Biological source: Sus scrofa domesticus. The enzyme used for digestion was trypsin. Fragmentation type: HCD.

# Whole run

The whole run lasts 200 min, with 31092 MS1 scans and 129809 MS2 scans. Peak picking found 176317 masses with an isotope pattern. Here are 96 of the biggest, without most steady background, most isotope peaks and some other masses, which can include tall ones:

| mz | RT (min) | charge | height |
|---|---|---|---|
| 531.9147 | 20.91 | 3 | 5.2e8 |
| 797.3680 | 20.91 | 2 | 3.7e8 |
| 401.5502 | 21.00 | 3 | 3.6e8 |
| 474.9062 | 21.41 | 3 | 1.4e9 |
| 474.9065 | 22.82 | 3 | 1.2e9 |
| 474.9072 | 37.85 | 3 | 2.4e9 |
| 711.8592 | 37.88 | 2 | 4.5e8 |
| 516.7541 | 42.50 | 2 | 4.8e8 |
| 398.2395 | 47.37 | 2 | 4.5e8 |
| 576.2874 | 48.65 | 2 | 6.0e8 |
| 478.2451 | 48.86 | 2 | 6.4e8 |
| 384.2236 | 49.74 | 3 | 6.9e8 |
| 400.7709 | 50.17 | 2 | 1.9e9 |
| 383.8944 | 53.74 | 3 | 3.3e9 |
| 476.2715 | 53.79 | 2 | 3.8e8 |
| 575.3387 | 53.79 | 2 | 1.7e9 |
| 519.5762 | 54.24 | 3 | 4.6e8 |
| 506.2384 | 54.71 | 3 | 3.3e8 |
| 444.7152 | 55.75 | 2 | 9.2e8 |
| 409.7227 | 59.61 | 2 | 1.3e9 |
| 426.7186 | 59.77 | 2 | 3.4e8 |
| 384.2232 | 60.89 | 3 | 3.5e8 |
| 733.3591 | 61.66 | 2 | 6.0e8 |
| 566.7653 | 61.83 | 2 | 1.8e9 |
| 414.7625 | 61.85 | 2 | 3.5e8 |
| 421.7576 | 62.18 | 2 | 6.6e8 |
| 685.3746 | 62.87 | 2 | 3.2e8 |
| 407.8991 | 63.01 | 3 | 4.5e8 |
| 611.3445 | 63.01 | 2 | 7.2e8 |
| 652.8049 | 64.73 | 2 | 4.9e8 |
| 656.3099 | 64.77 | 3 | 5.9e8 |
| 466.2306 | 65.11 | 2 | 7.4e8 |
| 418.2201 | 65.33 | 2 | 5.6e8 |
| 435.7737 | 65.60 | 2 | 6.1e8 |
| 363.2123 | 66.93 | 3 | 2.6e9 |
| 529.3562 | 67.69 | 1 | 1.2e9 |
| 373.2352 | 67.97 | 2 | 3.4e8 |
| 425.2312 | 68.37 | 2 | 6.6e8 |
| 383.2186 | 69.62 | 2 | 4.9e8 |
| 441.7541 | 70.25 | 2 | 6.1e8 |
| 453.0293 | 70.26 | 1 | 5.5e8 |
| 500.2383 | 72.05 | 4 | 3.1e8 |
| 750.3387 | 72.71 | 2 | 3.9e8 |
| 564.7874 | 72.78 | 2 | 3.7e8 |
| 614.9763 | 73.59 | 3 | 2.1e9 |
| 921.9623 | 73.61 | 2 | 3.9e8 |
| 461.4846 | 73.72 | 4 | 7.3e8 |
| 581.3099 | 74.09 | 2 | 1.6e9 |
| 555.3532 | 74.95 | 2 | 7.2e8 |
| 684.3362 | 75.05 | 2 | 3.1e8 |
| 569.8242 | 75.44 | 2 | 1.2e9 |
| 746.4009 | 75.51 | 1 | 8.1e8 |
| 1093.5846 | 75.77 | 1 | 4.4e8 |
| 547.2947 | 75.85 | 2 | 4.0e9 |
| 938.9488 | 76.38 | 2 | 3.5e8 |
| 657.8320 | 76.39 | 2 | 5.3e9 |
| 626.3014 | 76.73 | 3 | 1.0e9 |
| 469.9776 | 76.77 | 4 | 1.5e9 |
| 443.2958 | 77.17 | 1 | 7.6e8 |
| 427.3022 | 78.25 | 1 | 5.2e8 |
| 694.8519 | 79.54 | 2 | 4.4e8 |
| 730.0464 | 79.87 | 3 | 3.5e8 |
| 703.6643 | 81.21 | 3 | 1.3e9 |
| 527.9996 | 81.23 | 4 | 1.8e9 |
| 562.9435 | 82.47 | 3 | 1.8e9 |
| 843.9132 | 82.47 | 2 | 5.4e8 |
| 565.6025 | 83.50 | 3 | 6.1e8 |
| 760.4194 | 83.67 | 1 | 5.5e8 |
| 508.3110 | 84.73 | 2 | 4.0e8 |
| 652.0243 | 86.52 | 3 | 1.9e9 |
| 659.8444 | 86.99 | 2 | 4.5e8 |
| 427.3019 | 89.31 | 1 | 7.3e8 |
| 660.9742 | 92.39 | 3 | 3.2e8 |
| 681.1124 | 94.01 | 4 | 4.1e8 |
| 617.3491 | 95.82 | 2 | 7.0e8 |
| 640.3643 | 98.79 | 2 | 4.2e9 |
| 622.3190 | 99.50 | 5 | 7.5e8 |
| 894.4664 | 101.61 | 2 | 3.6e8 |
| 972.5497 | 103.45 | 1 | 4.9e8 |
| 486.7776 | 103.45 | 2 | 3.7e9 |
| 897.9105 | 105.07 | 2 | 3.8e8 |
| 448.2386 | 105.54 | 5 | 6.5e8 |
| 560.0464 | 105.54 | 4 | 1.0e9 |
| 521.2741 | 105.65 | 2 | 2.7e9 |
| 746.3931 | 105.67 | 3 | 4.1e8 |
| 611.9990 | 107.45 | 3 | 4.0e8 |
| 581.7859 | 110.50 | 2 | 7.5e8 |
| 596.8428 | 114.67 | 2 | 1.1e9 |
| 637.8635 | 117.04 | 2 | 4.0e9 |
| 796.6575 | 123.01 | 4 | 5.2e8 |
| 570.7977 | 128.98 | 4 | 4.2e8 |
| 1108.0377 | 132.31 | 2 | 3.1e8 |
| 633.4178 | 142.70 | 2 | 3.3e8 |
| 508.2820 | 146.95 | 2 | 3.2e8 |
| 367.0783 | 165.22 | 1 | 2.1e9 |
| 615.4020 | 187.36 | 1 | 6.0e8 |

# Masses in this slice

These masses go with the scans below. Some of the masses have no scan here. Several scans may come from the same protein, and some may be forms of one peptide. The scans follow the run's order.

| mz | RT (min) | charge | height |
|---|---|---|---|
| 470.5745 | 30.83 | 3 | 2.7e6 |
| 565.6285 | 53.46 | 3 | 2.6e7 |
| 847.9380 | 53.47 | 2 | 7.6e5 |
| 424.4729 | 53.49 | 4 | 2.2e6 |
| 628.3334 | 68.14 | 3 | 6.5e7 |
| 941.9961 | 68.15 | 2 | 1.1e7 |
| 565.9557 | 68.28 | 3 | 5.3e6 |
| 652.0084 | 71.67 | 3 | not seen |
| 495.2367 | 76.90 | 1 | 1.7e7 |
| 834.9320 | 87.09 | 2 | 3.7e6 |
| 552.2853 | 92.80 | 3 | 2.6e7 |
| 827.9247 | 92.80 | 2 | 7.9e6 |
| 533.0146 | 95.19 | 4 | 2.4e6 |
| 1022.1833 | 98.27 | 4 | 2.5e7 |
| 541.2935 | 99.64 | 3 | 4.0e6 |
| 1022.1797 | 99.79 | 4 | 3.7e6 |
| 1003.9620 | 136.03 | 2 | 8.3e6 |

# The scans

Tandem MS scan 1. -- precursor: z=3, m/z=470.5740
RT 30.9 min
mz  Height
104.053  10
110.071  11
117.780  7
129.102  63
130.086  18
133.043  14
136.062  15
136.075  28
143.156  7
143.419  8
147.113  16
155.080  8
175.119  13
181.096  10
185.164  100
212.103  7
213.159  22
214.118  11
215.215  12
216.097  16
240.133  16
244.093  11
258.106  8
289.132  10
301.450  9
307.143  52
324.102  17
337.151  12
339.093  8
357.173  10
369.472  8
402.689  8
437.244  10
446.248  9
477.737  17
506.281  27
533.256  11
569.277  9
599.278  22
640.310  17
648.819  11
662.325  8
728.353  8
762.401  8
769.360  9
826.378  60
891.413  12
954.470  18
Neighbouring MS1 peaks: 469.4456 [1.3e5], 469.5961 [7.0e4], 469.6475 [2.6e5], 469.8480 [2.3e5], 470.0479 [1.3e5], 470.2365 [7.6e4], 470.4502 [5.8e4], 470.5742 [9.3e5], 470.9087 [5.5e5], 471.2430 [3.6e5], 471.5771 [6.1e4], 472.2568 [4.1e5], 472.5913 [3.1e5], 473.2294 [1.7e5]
Best hit: LVNEKGEAVYC[+57.0215]K [confident]
Source protein: Catalase (CAT, O62839)
Explained peaks: 185.164 is a2+, 129.102 is y1-H2O+, 826.378 is y7+, 307.143 is y2+, 136.075 is imm(Y), 599.278 is y10++, 213.159 is b2+, 954.470 is y8+, 130.086 is y1-NH3+, 324.102 is internal YC[+57.0215], 640.310 is y5+, 477.737 is y8++, 216.097 is internal NE-CO, 147.113 is y1+, 133.043 is imm(C(cam)), 214.118 is internal VN, 648.819 is y11++, 533.256 is y9-H2O++, 244.093 is internal NE, 289.132 is y2-H2O+, 569.277 is y4+, 769.360 is y6+, 258.106 is internal GEA

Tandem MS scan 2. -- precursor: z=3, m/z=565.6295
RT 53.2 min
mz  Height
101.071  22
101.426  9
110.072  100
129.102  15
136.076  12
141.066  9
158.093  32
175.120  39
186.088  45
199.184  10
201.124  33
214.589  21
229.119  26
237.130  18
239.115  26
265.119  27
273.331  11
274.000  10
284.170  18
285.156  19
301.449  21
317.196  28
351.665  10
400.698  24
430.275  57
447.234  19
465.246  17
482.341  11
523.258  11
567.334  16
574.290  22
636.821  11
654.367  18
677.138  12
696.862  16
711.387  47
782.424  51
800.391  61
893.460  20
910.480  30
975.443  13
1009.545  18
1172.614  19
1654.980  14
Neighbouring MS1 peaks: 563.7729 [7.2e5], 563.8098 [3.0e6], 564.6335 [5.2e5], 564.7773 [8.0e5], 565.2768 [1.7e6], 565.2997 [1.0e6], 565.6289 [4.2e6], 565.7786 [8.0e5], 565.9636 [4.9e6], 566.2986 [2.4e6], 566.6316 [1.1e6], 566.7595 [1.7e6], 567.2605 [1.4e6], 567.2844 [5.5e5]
Best hit: NAVHTYVQAGSHLAAR [confident]
Source protein: Catalase (CAT, O62839)
Explained peaks: 110.072 is imm(H), 430.275 is y4+, 782.424 is y8+, 711.387 is y7+, 186.088 is b2+, 175.120 is y1+, 158.093 is a2+, 910.480 is y9+, 317.196 is y3+, 265.119 is internal TY, 239.115 is internal HT, 101.071 is imm(Q), 893.460 is y9-NH3+, 447.234 is y9-NH3++, 1172.614 is y11+, 285.156 is b3+, 284.170 is y5++, 654.367 is y6+, 1009.545 is y10+, 567.334 is y5+, 696.862 is y13-H2O++, 136.076 is imm(Y), 523.258 is b5+

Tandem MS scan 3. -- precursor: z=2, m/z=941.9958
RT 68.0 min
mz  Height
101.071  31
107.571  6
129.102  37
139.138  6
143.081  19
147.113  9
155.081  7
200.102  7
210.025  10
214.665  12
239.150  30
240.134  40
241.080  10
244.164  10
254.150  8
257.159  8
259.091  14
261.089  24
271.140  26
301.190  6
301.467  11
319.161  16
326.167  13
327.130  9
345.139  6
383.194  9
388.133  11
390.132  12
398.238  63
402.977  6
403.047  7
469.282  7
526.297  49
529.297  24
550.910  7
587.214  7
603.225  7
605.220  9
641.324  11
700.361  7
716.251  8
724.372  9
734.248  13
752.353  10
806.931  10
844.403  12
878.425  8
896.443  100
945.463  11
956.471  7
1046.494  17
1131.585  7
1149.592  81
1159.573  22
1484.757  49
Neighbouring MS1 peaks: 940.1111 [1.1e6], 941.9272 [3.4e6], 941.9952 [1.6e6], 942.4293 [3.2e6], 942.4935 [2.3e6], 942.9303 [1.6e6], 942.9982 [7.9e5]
Best hit: AAQKPDILTTGSGNPIGDK [confident]
Source protein: Catalase (CAT, O62839)
Explained peaks: 1484.757 is y15+, 129.102 is y1-H2O+, 101.071 is imm(Q), 271.140 is b3+, 529.297 is y5+, 143.081 is b2+, 319.161 is y3+, 945.463 is y10+, 806.931 is y16++, 383.194 is internal PIGD, 147.113 is y1+, 700.361 is y7+

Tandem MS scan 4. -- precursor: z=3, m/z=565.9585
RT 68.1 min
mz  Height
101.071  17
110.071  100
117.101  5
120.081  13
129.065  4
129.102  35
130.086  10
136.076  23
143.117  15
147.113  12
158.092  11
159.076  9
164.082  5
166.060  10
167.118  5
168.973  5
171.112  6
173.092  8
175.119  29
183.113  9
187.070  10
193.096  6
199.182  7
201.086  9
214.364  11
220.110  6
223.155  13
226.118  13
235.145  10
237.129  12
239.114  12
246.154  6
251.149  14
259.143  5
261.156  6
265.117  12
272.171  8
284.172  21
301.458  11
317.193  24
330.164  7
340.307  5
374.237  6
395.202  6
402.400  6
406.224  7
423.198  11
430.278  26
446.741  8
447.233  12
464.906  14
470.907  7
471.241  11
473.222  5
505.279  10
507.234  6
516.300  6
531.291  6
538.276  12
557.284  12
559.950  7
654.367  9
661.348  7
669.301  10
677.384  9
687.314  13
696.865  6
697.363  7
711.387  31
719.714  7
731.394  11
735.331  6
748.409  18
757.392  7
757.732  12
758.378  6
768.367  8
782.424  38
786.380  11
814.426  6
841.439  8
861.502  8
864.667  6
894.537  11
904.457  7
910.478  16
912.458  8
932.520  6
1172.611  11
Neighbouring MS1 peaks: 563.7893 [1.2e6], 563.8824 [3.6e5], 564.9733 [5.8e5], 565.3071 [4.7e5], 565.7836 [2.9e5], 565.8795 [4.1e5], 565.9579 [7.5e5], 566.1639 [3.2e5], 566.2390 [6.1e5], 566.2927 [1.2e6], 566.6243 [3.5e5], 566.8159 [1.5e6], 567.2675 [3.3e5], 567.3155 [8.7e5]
Against scan 2, the neutral mass is about 0.99 Da heavier. Recurring here: that scan's y3+, y4+, y5++, y6+, y7+, y8+, y9+ and y11+. Moved by the same mass: that scan's b2+ to 187.070.
Best hit: N[+0.9840]AVHTYVQAGSHLAAR [confident]
Source protein: Catalase (CAT, O62839)
Explained peaks: 110.071 is imm(H), 782.424 is y8+, 711.387 is y7+, 175.119 is y1+, 430.278 is y4+, 317.193 is y3+, 136.076 is imm(Y), 284.172 is y5++, 101.071 is imm(Q), 910.478 is y9+, 143.117 is internal AV-CO, 251.149 is internal HL, 223.155 is internal HL-CO, 687.314 is b6+, 447.233 is y9-NH3++, 239.114 is internal HT, 265.117 is internal TY, 158.092 is y1-NH3+, 423.198 is b4+, 786.380 is b7+, 1172.611 is y11+, 669.301 is b6-H2O+, 187.070 is b2+, 505.279 is y10++, 654.367 is y6+, 159.076 is a2+, 768.367 is b7-H2O+, 446.741 is y9-H2O++, 559.950 is parent-H2O+++, 697.363 is y13-NH3++, 758.378 is a7+, 171.112 is internal AV, 395.202 is a4+, 696.865 is y13-H2O++, 246.154 is y2+, 129.065 is internal AG

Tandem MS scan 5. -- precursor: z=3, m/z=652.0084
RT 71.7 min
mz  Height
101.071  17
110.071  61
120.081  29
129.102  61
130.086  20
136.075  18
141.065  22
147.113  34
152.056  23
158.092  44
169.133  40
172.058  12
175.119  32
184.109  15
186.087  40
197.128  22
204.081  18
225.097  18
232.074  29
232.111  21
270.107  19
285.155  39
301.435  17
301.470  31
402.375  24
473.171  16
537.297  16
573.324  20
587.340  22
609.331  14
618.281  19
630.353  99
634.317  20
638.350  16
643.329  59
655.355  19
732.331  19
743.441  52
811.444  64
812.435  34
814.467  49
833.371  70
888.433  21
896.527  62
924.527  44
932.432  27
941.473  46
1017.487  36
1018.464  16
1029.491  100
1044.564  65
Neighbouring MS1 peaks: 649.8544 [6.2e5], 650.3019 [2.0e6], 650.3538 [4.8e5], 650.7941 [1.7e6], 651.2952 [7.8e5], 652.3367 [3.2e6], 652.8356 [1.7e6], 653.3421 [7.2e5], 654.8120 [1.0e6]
Best hit: QRELQVGIPVTNEEGQR with an M+1 precursor [confident]
Source protein: Sidoreflexin (A0A480IUJ2)
Explained peaks: 1029.491 is y9+, 833.371 is y7+, 811.444 is b7+, 896.527 is a8+, 924.527 is b8+, 158.092 is y1-NH3+, 285.155 is internal QVG, 175.119 is y1+, 932.432 is y8+, 655.355 is b5+, 732.331 is y6+, 618.281 is y5+, 101.071 is a1+

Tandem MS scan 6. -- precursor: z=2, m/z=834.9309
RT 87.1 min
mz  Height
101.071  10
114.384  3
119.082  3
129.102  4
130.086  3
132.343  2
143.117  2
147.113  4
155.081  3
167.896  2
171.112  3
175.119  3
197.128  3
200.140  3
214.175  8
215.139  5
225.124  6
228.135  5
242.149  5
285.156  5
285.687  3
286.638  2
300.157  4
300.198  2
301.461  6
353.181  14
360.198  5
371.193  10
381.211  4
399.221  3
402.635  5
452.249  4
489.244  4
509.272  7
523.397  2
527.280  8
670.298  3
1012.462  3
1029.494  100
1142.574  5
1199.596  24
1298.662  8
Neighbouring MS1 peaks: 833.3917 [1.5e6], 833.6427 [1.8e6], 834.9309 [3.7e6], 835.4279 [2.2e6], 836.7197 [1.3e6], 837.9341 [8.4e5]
Best hit: ELQVGIPVTNEEGQR [confident]
Source protein: Sidoreflexin (A0A480IUJ2)
Explained peaks: 1029.494 is y9+, 1199.596 is y11+, 353.181 is b3-H2O+, 371.193 is b3+, 101.071 is imm(Q), 1298.662 is y12+, 527.280 is b5+, 509.272 is b5-H2O+, 225.124 is b2-H2O+, 285.156 is internal QVG, 1142.574 is y10+, 242.149 is internal LQ, 215.139 is a2+, 360.198 is y3+, 228.135 is internal QV, 489.244 is y4+, 452.249 is b4-H2O+, 200.140 is internal QV-CO, 175.119 is y1+, 1012.462 is y9-NH3+, 197.128 is internal PV, 171.112 is internal GI, 670.298 is internal PVTNEE, 143.117 is internal GI-CO

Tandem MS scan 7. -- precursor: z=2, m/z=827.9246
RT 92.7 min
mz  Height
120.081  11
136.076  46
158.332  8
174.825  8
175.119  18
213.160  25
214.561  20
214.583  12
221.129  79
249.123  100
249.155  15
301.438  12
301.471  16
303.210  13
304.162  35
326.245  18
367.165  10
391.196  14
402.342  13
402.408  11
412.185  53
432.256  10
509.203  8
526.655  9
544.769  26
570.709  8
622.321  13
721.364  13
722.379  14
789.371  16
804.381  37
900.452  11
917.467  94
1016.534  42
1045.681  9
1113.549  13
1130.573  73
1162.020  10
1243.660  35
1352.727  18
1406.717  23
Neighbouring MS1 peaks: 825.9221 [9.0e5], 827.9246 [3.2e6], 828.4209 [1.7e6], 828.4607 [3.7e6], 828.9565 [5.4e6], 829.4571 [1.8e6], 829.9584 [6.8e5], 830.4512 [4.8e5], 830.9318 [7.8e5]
Best hit: TFYLNVLNEEERK [confident]
Source protein: Catalase (CAT, O62839)
Explained peaks: 249.123 is b2+, 917.467 is y7+, 221.129 is a2+, 1130.573 is y9+, 412.185 is b3+, 136.076 is imm(Y), 1016.534 is y8+, 804.381 is y6+, 1243.660 is y10+, 213.160 is internal VL, 1406.717 is y11+, 391.196 is internal YLN, 1113.549 is y9-NH3+, 303.210 is y2+, 120.081 is imm(F), 432.256 is y3+

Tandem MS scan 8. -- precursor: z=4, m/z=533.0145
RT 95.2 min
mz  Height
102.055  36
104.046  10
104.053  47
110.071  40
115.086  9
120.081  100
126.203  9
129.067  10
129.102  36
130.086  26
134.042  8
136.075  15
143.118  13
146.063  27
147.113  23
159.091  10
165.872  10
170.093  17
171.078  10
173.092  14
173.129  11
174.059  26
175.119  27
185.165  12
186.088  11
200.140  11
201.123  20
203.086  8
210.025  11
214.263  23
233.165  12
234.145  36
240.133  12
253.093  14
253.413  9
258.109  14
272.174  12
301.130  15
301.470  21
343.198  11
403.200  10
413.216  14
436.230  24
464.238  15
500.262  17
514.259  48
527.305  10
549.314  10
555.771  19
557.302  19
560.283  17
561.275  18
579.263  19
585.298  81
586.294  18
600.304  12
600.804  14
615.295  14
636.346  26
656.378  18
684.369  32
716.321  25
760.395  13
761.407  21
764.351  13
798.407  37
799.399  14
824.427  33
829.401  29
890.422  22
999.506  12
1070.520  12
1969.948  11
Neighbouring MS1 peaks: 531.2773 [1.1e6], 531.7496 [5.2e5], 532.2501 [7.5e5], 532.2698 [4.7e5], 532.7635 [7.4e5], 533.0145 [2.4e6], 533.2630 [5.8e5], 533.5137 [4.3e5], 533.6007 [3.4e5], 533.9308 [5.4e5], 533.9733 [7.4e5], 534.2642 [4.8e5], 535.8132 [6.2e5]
Best hit: ERVEAVNMAEGIIHDTESK with an M+1 precursor [confident]
Source protein: Stress-70 protein, mitochondrial (HSPA9, A0A287ADJ2)
Explained peaks: 585.298 is b5+, 514.259 is b4+, 104.053 is imm(M), 110.071 is imm(H), 798.407 is b7+, 102.055 is a1+, 129.102 is y1-H2O+, 234.145 is y2+, 684.369 is b6+, 829.401 is y7+, 130.086 is y1-NH3+, 716.321 is y6+, 147.113 is y1+, 555.771 is y10-H2O++, 557.302 is a5+, 579.263 is y5+, 500.262 is y9++, 464.238 is y4+, 173.092 is y3-H2O++, 600.804 is y11++ isotope, 258.109 is internal AEG, 600.304 is y11++, 999.506 is y9+

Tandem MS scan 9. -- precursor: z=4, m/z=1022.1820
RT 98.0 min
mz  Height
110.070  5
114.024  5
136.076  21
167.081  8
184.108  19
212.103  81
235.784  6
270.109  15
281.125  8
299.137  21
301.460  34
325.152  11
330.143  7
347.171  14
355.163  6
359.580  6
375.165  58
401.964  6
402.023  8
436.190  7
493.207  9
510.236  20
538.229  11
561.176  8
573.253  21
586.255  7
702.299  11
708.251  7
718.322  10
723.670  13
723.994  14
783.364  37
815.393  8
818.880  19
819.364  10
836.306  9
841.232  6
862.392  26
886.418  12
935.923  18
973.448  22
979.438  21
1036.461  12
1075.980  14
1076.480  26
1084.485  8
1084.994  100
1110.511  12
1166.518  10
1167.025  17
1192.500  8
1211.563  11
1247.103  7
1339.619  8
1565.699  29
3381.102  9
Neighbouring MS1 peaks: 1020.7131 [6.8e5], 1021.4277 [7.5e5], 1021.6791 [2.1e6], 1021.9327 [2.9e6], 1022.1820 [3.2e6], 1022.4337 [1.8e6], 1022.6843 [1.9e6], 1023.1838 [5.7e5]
Best hit: DGPMC[+57.0215]FQDNQGGAPNYYPNSFSAPEQTHSALEHC[+57.0215]TR with an M+2 precursor [likely]; DGPMC[+57.0215]FQDN[+0.9840]QGGAPNYYPNSFSAPEQTHSALEHC[+57.0215]TR with an M+1 precursor [unlikely]; DGPMC[+57.0215]FQDNQGGAPN[+0.9840]YYPNSFSAPEQTHSALEHC[+57.0215]TR with an M+1 precursor [unlikely]
Either deamidation, or the instrument picked a heavier isotope.
Source protein: Catalase (CAT, O62839)
Explained peaks (top candidate): 1084.994 is y19++, 212.103 is internal PN, 375.165 is internal PNY, 783.364 is y13++, 1565.699 is y13+, 1076.480 is y19-NH3++, 862.392 is y15++, 973.448 is y8+, 136.076 is imm(Y), 299.137 is internal PNS, 979.438 is y17++, 573.253 is y4+, 818.880 is y14++, 184.108 is internal PN-CO, 935.923 is y16++, 1167.025 is y20++ isotope, 270.109 is b3+, 1075.980 is y19-H2O++, 723.670 is y19+++, 1036.461 is y18++, 886.418 is y7+, 1110.511 is y9+, 702.299 is y5+, 325.152 is y8+++, 1211.563 is y10+, 538.229 is internal PNYY, 1166.518 is y20++, 836.306 is b7+, 561.176 is b5+, 1339.619 is y11+, 815.393 is y6+, 281.125 is internal PNS-H2O, 436.190 is y3+, 708.251 is b6+, 355.163 is internal PEQ, 110.070 is imm(H)

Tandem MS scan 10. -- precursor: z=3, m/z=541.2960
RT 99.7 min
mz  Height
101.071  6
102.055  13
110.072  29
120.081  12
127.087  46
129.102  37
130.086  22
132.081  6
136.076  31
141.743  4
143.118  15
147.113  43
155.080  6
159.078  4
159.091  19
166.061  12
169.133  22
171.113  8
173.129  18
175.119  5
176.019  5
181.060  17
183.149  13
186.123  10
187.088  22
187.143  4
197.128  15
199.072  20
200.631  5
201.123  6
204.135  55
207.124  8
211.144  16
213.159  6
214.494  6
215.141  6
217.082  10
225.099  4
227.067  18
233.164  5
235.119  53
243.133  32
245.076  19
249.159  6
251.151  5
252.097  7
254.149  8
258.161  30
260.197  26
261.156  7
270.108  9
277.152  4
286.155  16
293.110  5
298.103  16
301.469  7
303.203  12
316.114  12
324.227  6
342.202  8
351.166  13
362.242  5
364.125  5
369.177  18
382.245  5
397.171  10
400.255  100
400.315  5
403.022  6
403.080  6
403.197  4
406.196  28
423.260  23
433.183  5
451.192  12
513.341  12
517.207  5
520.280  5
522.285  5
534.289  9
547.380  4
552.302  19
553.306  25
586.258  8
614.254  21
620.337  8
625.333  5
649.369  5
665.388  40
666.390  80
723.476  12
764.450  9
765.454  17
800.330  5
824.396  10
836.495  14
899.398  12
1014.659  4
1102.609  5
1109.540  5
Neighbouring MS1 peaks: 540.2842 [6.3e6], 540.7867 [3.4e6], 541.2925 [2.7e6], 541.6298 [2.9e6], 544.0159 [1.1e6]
Best hit: VWPHSEYPLIPVGK [confident]
Source protein: Catalase (CAT, O62839)
Explained peaks: 400.255 is y4+, 204.135 is y2+, 147.113 is y1+, 129.102 is y1-H2O+, 136.076 is imm(Y), 258.161 is a2+, 110.072 is imm(H), 130.086 is y1-NH3+, 614.254 is internal PHSEY, 159.091 is imm(W), 286.155 is b2+, 102.055 is imm(E), 303.203 is y3+, 451.192 is internal PHSE, 723.476 is y7+, 513.341 is y5+, 899.398 is b7+, 186.123 is y2-H2O+, 254.149 is internal PVG, 620.337 is y11++, 324.227 is internal PLI, 362.242 is y7++, 382.245 is y4-H2O+, 1109.540 is b9+, 200.631 is y4++, 1102.609 is y10+, 517.207 is internal HSEY

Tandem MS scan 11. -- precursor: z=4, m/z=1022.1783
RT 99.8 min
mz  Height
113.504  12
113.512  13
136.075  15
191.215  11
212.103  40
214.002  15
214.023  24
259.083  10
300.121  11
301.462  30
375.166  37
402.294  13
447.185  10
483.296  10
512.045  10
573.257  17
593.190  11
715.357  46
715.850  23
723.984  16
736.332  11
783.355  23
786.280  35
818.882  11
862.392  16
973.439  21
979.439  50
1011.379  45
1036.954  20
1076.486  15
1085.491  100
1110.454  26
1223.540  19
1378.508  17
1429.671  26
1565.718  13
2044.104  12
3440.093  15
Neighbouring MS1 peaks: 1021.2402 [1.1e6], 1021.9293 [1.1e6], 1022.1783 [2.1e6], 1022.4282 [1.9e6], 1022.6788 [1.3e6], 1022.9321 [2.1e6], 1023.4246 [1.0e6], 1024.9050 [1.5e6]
Best hit: DGPMC[+57.0215]FQDNQGGAPNYYPN[+0.9840]SFSAPEQTHSALEHC[+57.0215]TR with an M+1 precursor [probable]
Source protein: Catalase (CAT, O62839)
Explained peaks: 1085.491 is y19++, 979.439 is y17++, 375.166 is internal PNY, 783.355 is y13++, 973.439 is y8+, 1036.954 is y18++, 573.257 is y4+, 1378.508 is b13+, 862.392 is y15++, 723.984 is y19+++, 1076.486 is y19-H2O++, 136.075 is imm(Y), 1565.718 is y13+, 818.882 is y14++, 447.185 is internal PN[+0.9840]SF

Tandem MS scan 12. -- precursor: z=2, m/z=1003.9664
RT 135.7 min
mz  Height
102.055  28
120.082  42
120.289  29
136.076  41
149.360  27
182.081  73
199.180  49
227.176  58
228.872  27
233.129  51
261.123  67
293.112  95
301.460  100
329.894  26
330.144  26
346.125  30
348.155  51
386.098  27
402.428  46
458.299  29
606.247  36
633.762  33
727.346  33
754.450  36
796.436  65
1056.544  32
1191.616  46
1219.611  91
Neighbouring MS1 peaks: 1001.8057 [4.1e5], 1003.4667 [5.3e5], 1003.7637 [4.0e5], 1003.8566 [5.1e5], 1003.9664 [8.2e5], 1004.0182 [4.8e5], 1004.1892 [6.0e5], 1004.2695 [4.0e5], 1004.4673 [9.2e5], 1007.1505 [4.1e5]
Best hit: LLFAVDHPYYPYSEEY with an M+1 precursor [probable]
Source protein: Aldo-keto reductase (AKR1C8, Q2TJA5)
Explained peaks: 293.112 is y2-H2O+, 1219.611 is b10+, 182.081 is y1+, 261.123 is internal PY, 796.436 is b7+, 227.176 is b2+, 348.155 is internal PYS, 233.129 is internal PY-CO, 199.180 is a2+, 1191.616 is a10+, 120.082 is imm(F), 136.076 is imm(Y), 1056.544 is b9+, 346.125 is internal SEE, 102.055 is imm(E), 330.144 is internal PYS-H2O

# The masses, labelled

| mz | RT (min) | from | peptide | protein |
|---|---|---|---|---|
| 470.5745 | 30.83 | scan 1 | LVNEKGEAVYC[+57.0215]K | CAT |
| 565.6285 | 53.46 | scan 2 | NAVHTYVQAGSHLAAR | CAT |
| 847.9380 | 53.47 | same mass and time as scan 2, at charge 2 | NAVHTYVQAGSHLAAR | CAT |
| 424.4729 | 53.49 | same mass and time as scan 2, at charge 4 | NAVHTYVQAGSHLAAR | CAT |
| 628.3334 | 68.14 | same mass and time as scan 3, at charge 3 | AAQKPDILTTGSGNPIGDK | CAT |
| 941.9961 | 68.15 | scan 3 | AAQKPDILTTGSGNPIGDK | CAT |
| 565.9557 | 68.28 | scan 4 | N[+0.9840]AVHTYVQAGSHLAAR | CAT |
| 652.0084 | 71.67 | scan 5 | QRELQVGIPVTNEEGQR with an M+1 precursor | Sidoreflexin (A0A480IUJ2) |
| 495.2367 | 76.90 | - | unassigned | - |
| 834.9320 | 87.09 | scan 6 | ELQVGIPVTNEEGQR | Sidoreflexin (A0A480IUJ2) |
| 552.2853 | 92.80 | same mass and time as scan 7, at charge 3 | TFYLNVLNEEERK | CAT |
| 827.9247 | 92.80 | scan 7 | TFYLNVLNEEERK | CAT |
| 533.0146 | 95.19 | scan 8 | ERVEAVNMAEGIIHDTESK with an M+1 precursor | HSPA9 |
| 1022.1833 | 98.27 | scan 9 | DGPMC[+57.0215]FQDNQGGAPNYYPNSFSAPEQTHSALEHC[+57.0215]TR with an M+2 precursor (uncertain) | CAT |
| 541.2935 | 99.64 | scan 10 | VWPHSEYPLIPVGK | CAT |
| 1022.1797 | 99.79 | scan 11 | DGPMC[+57.0215]FQDNQGGAPNYYPN[+0.9840]SFSAPEQTHSALEHC[+57.0215]TR with an M+1 precursor | CAT |
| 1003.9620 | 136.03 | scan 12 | LLFAVDHPYYPYSEEY with an M+1 precursor | AKR1C8 |

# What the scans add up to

- Scans 1, 2, 3, 4, 7, 9, 10 and 11: 6 peptides of Catalase (CAT, O62839). These scans cover residues 20-38, 222-233, 302-315, 389-424, 445-457 and 507-522 of its 527 residues.
- Scans 5 and 6: 2 peptides of Sidoreflexin (A0A480IUJ2). These scans cover residues 208-224 of its 332 residues.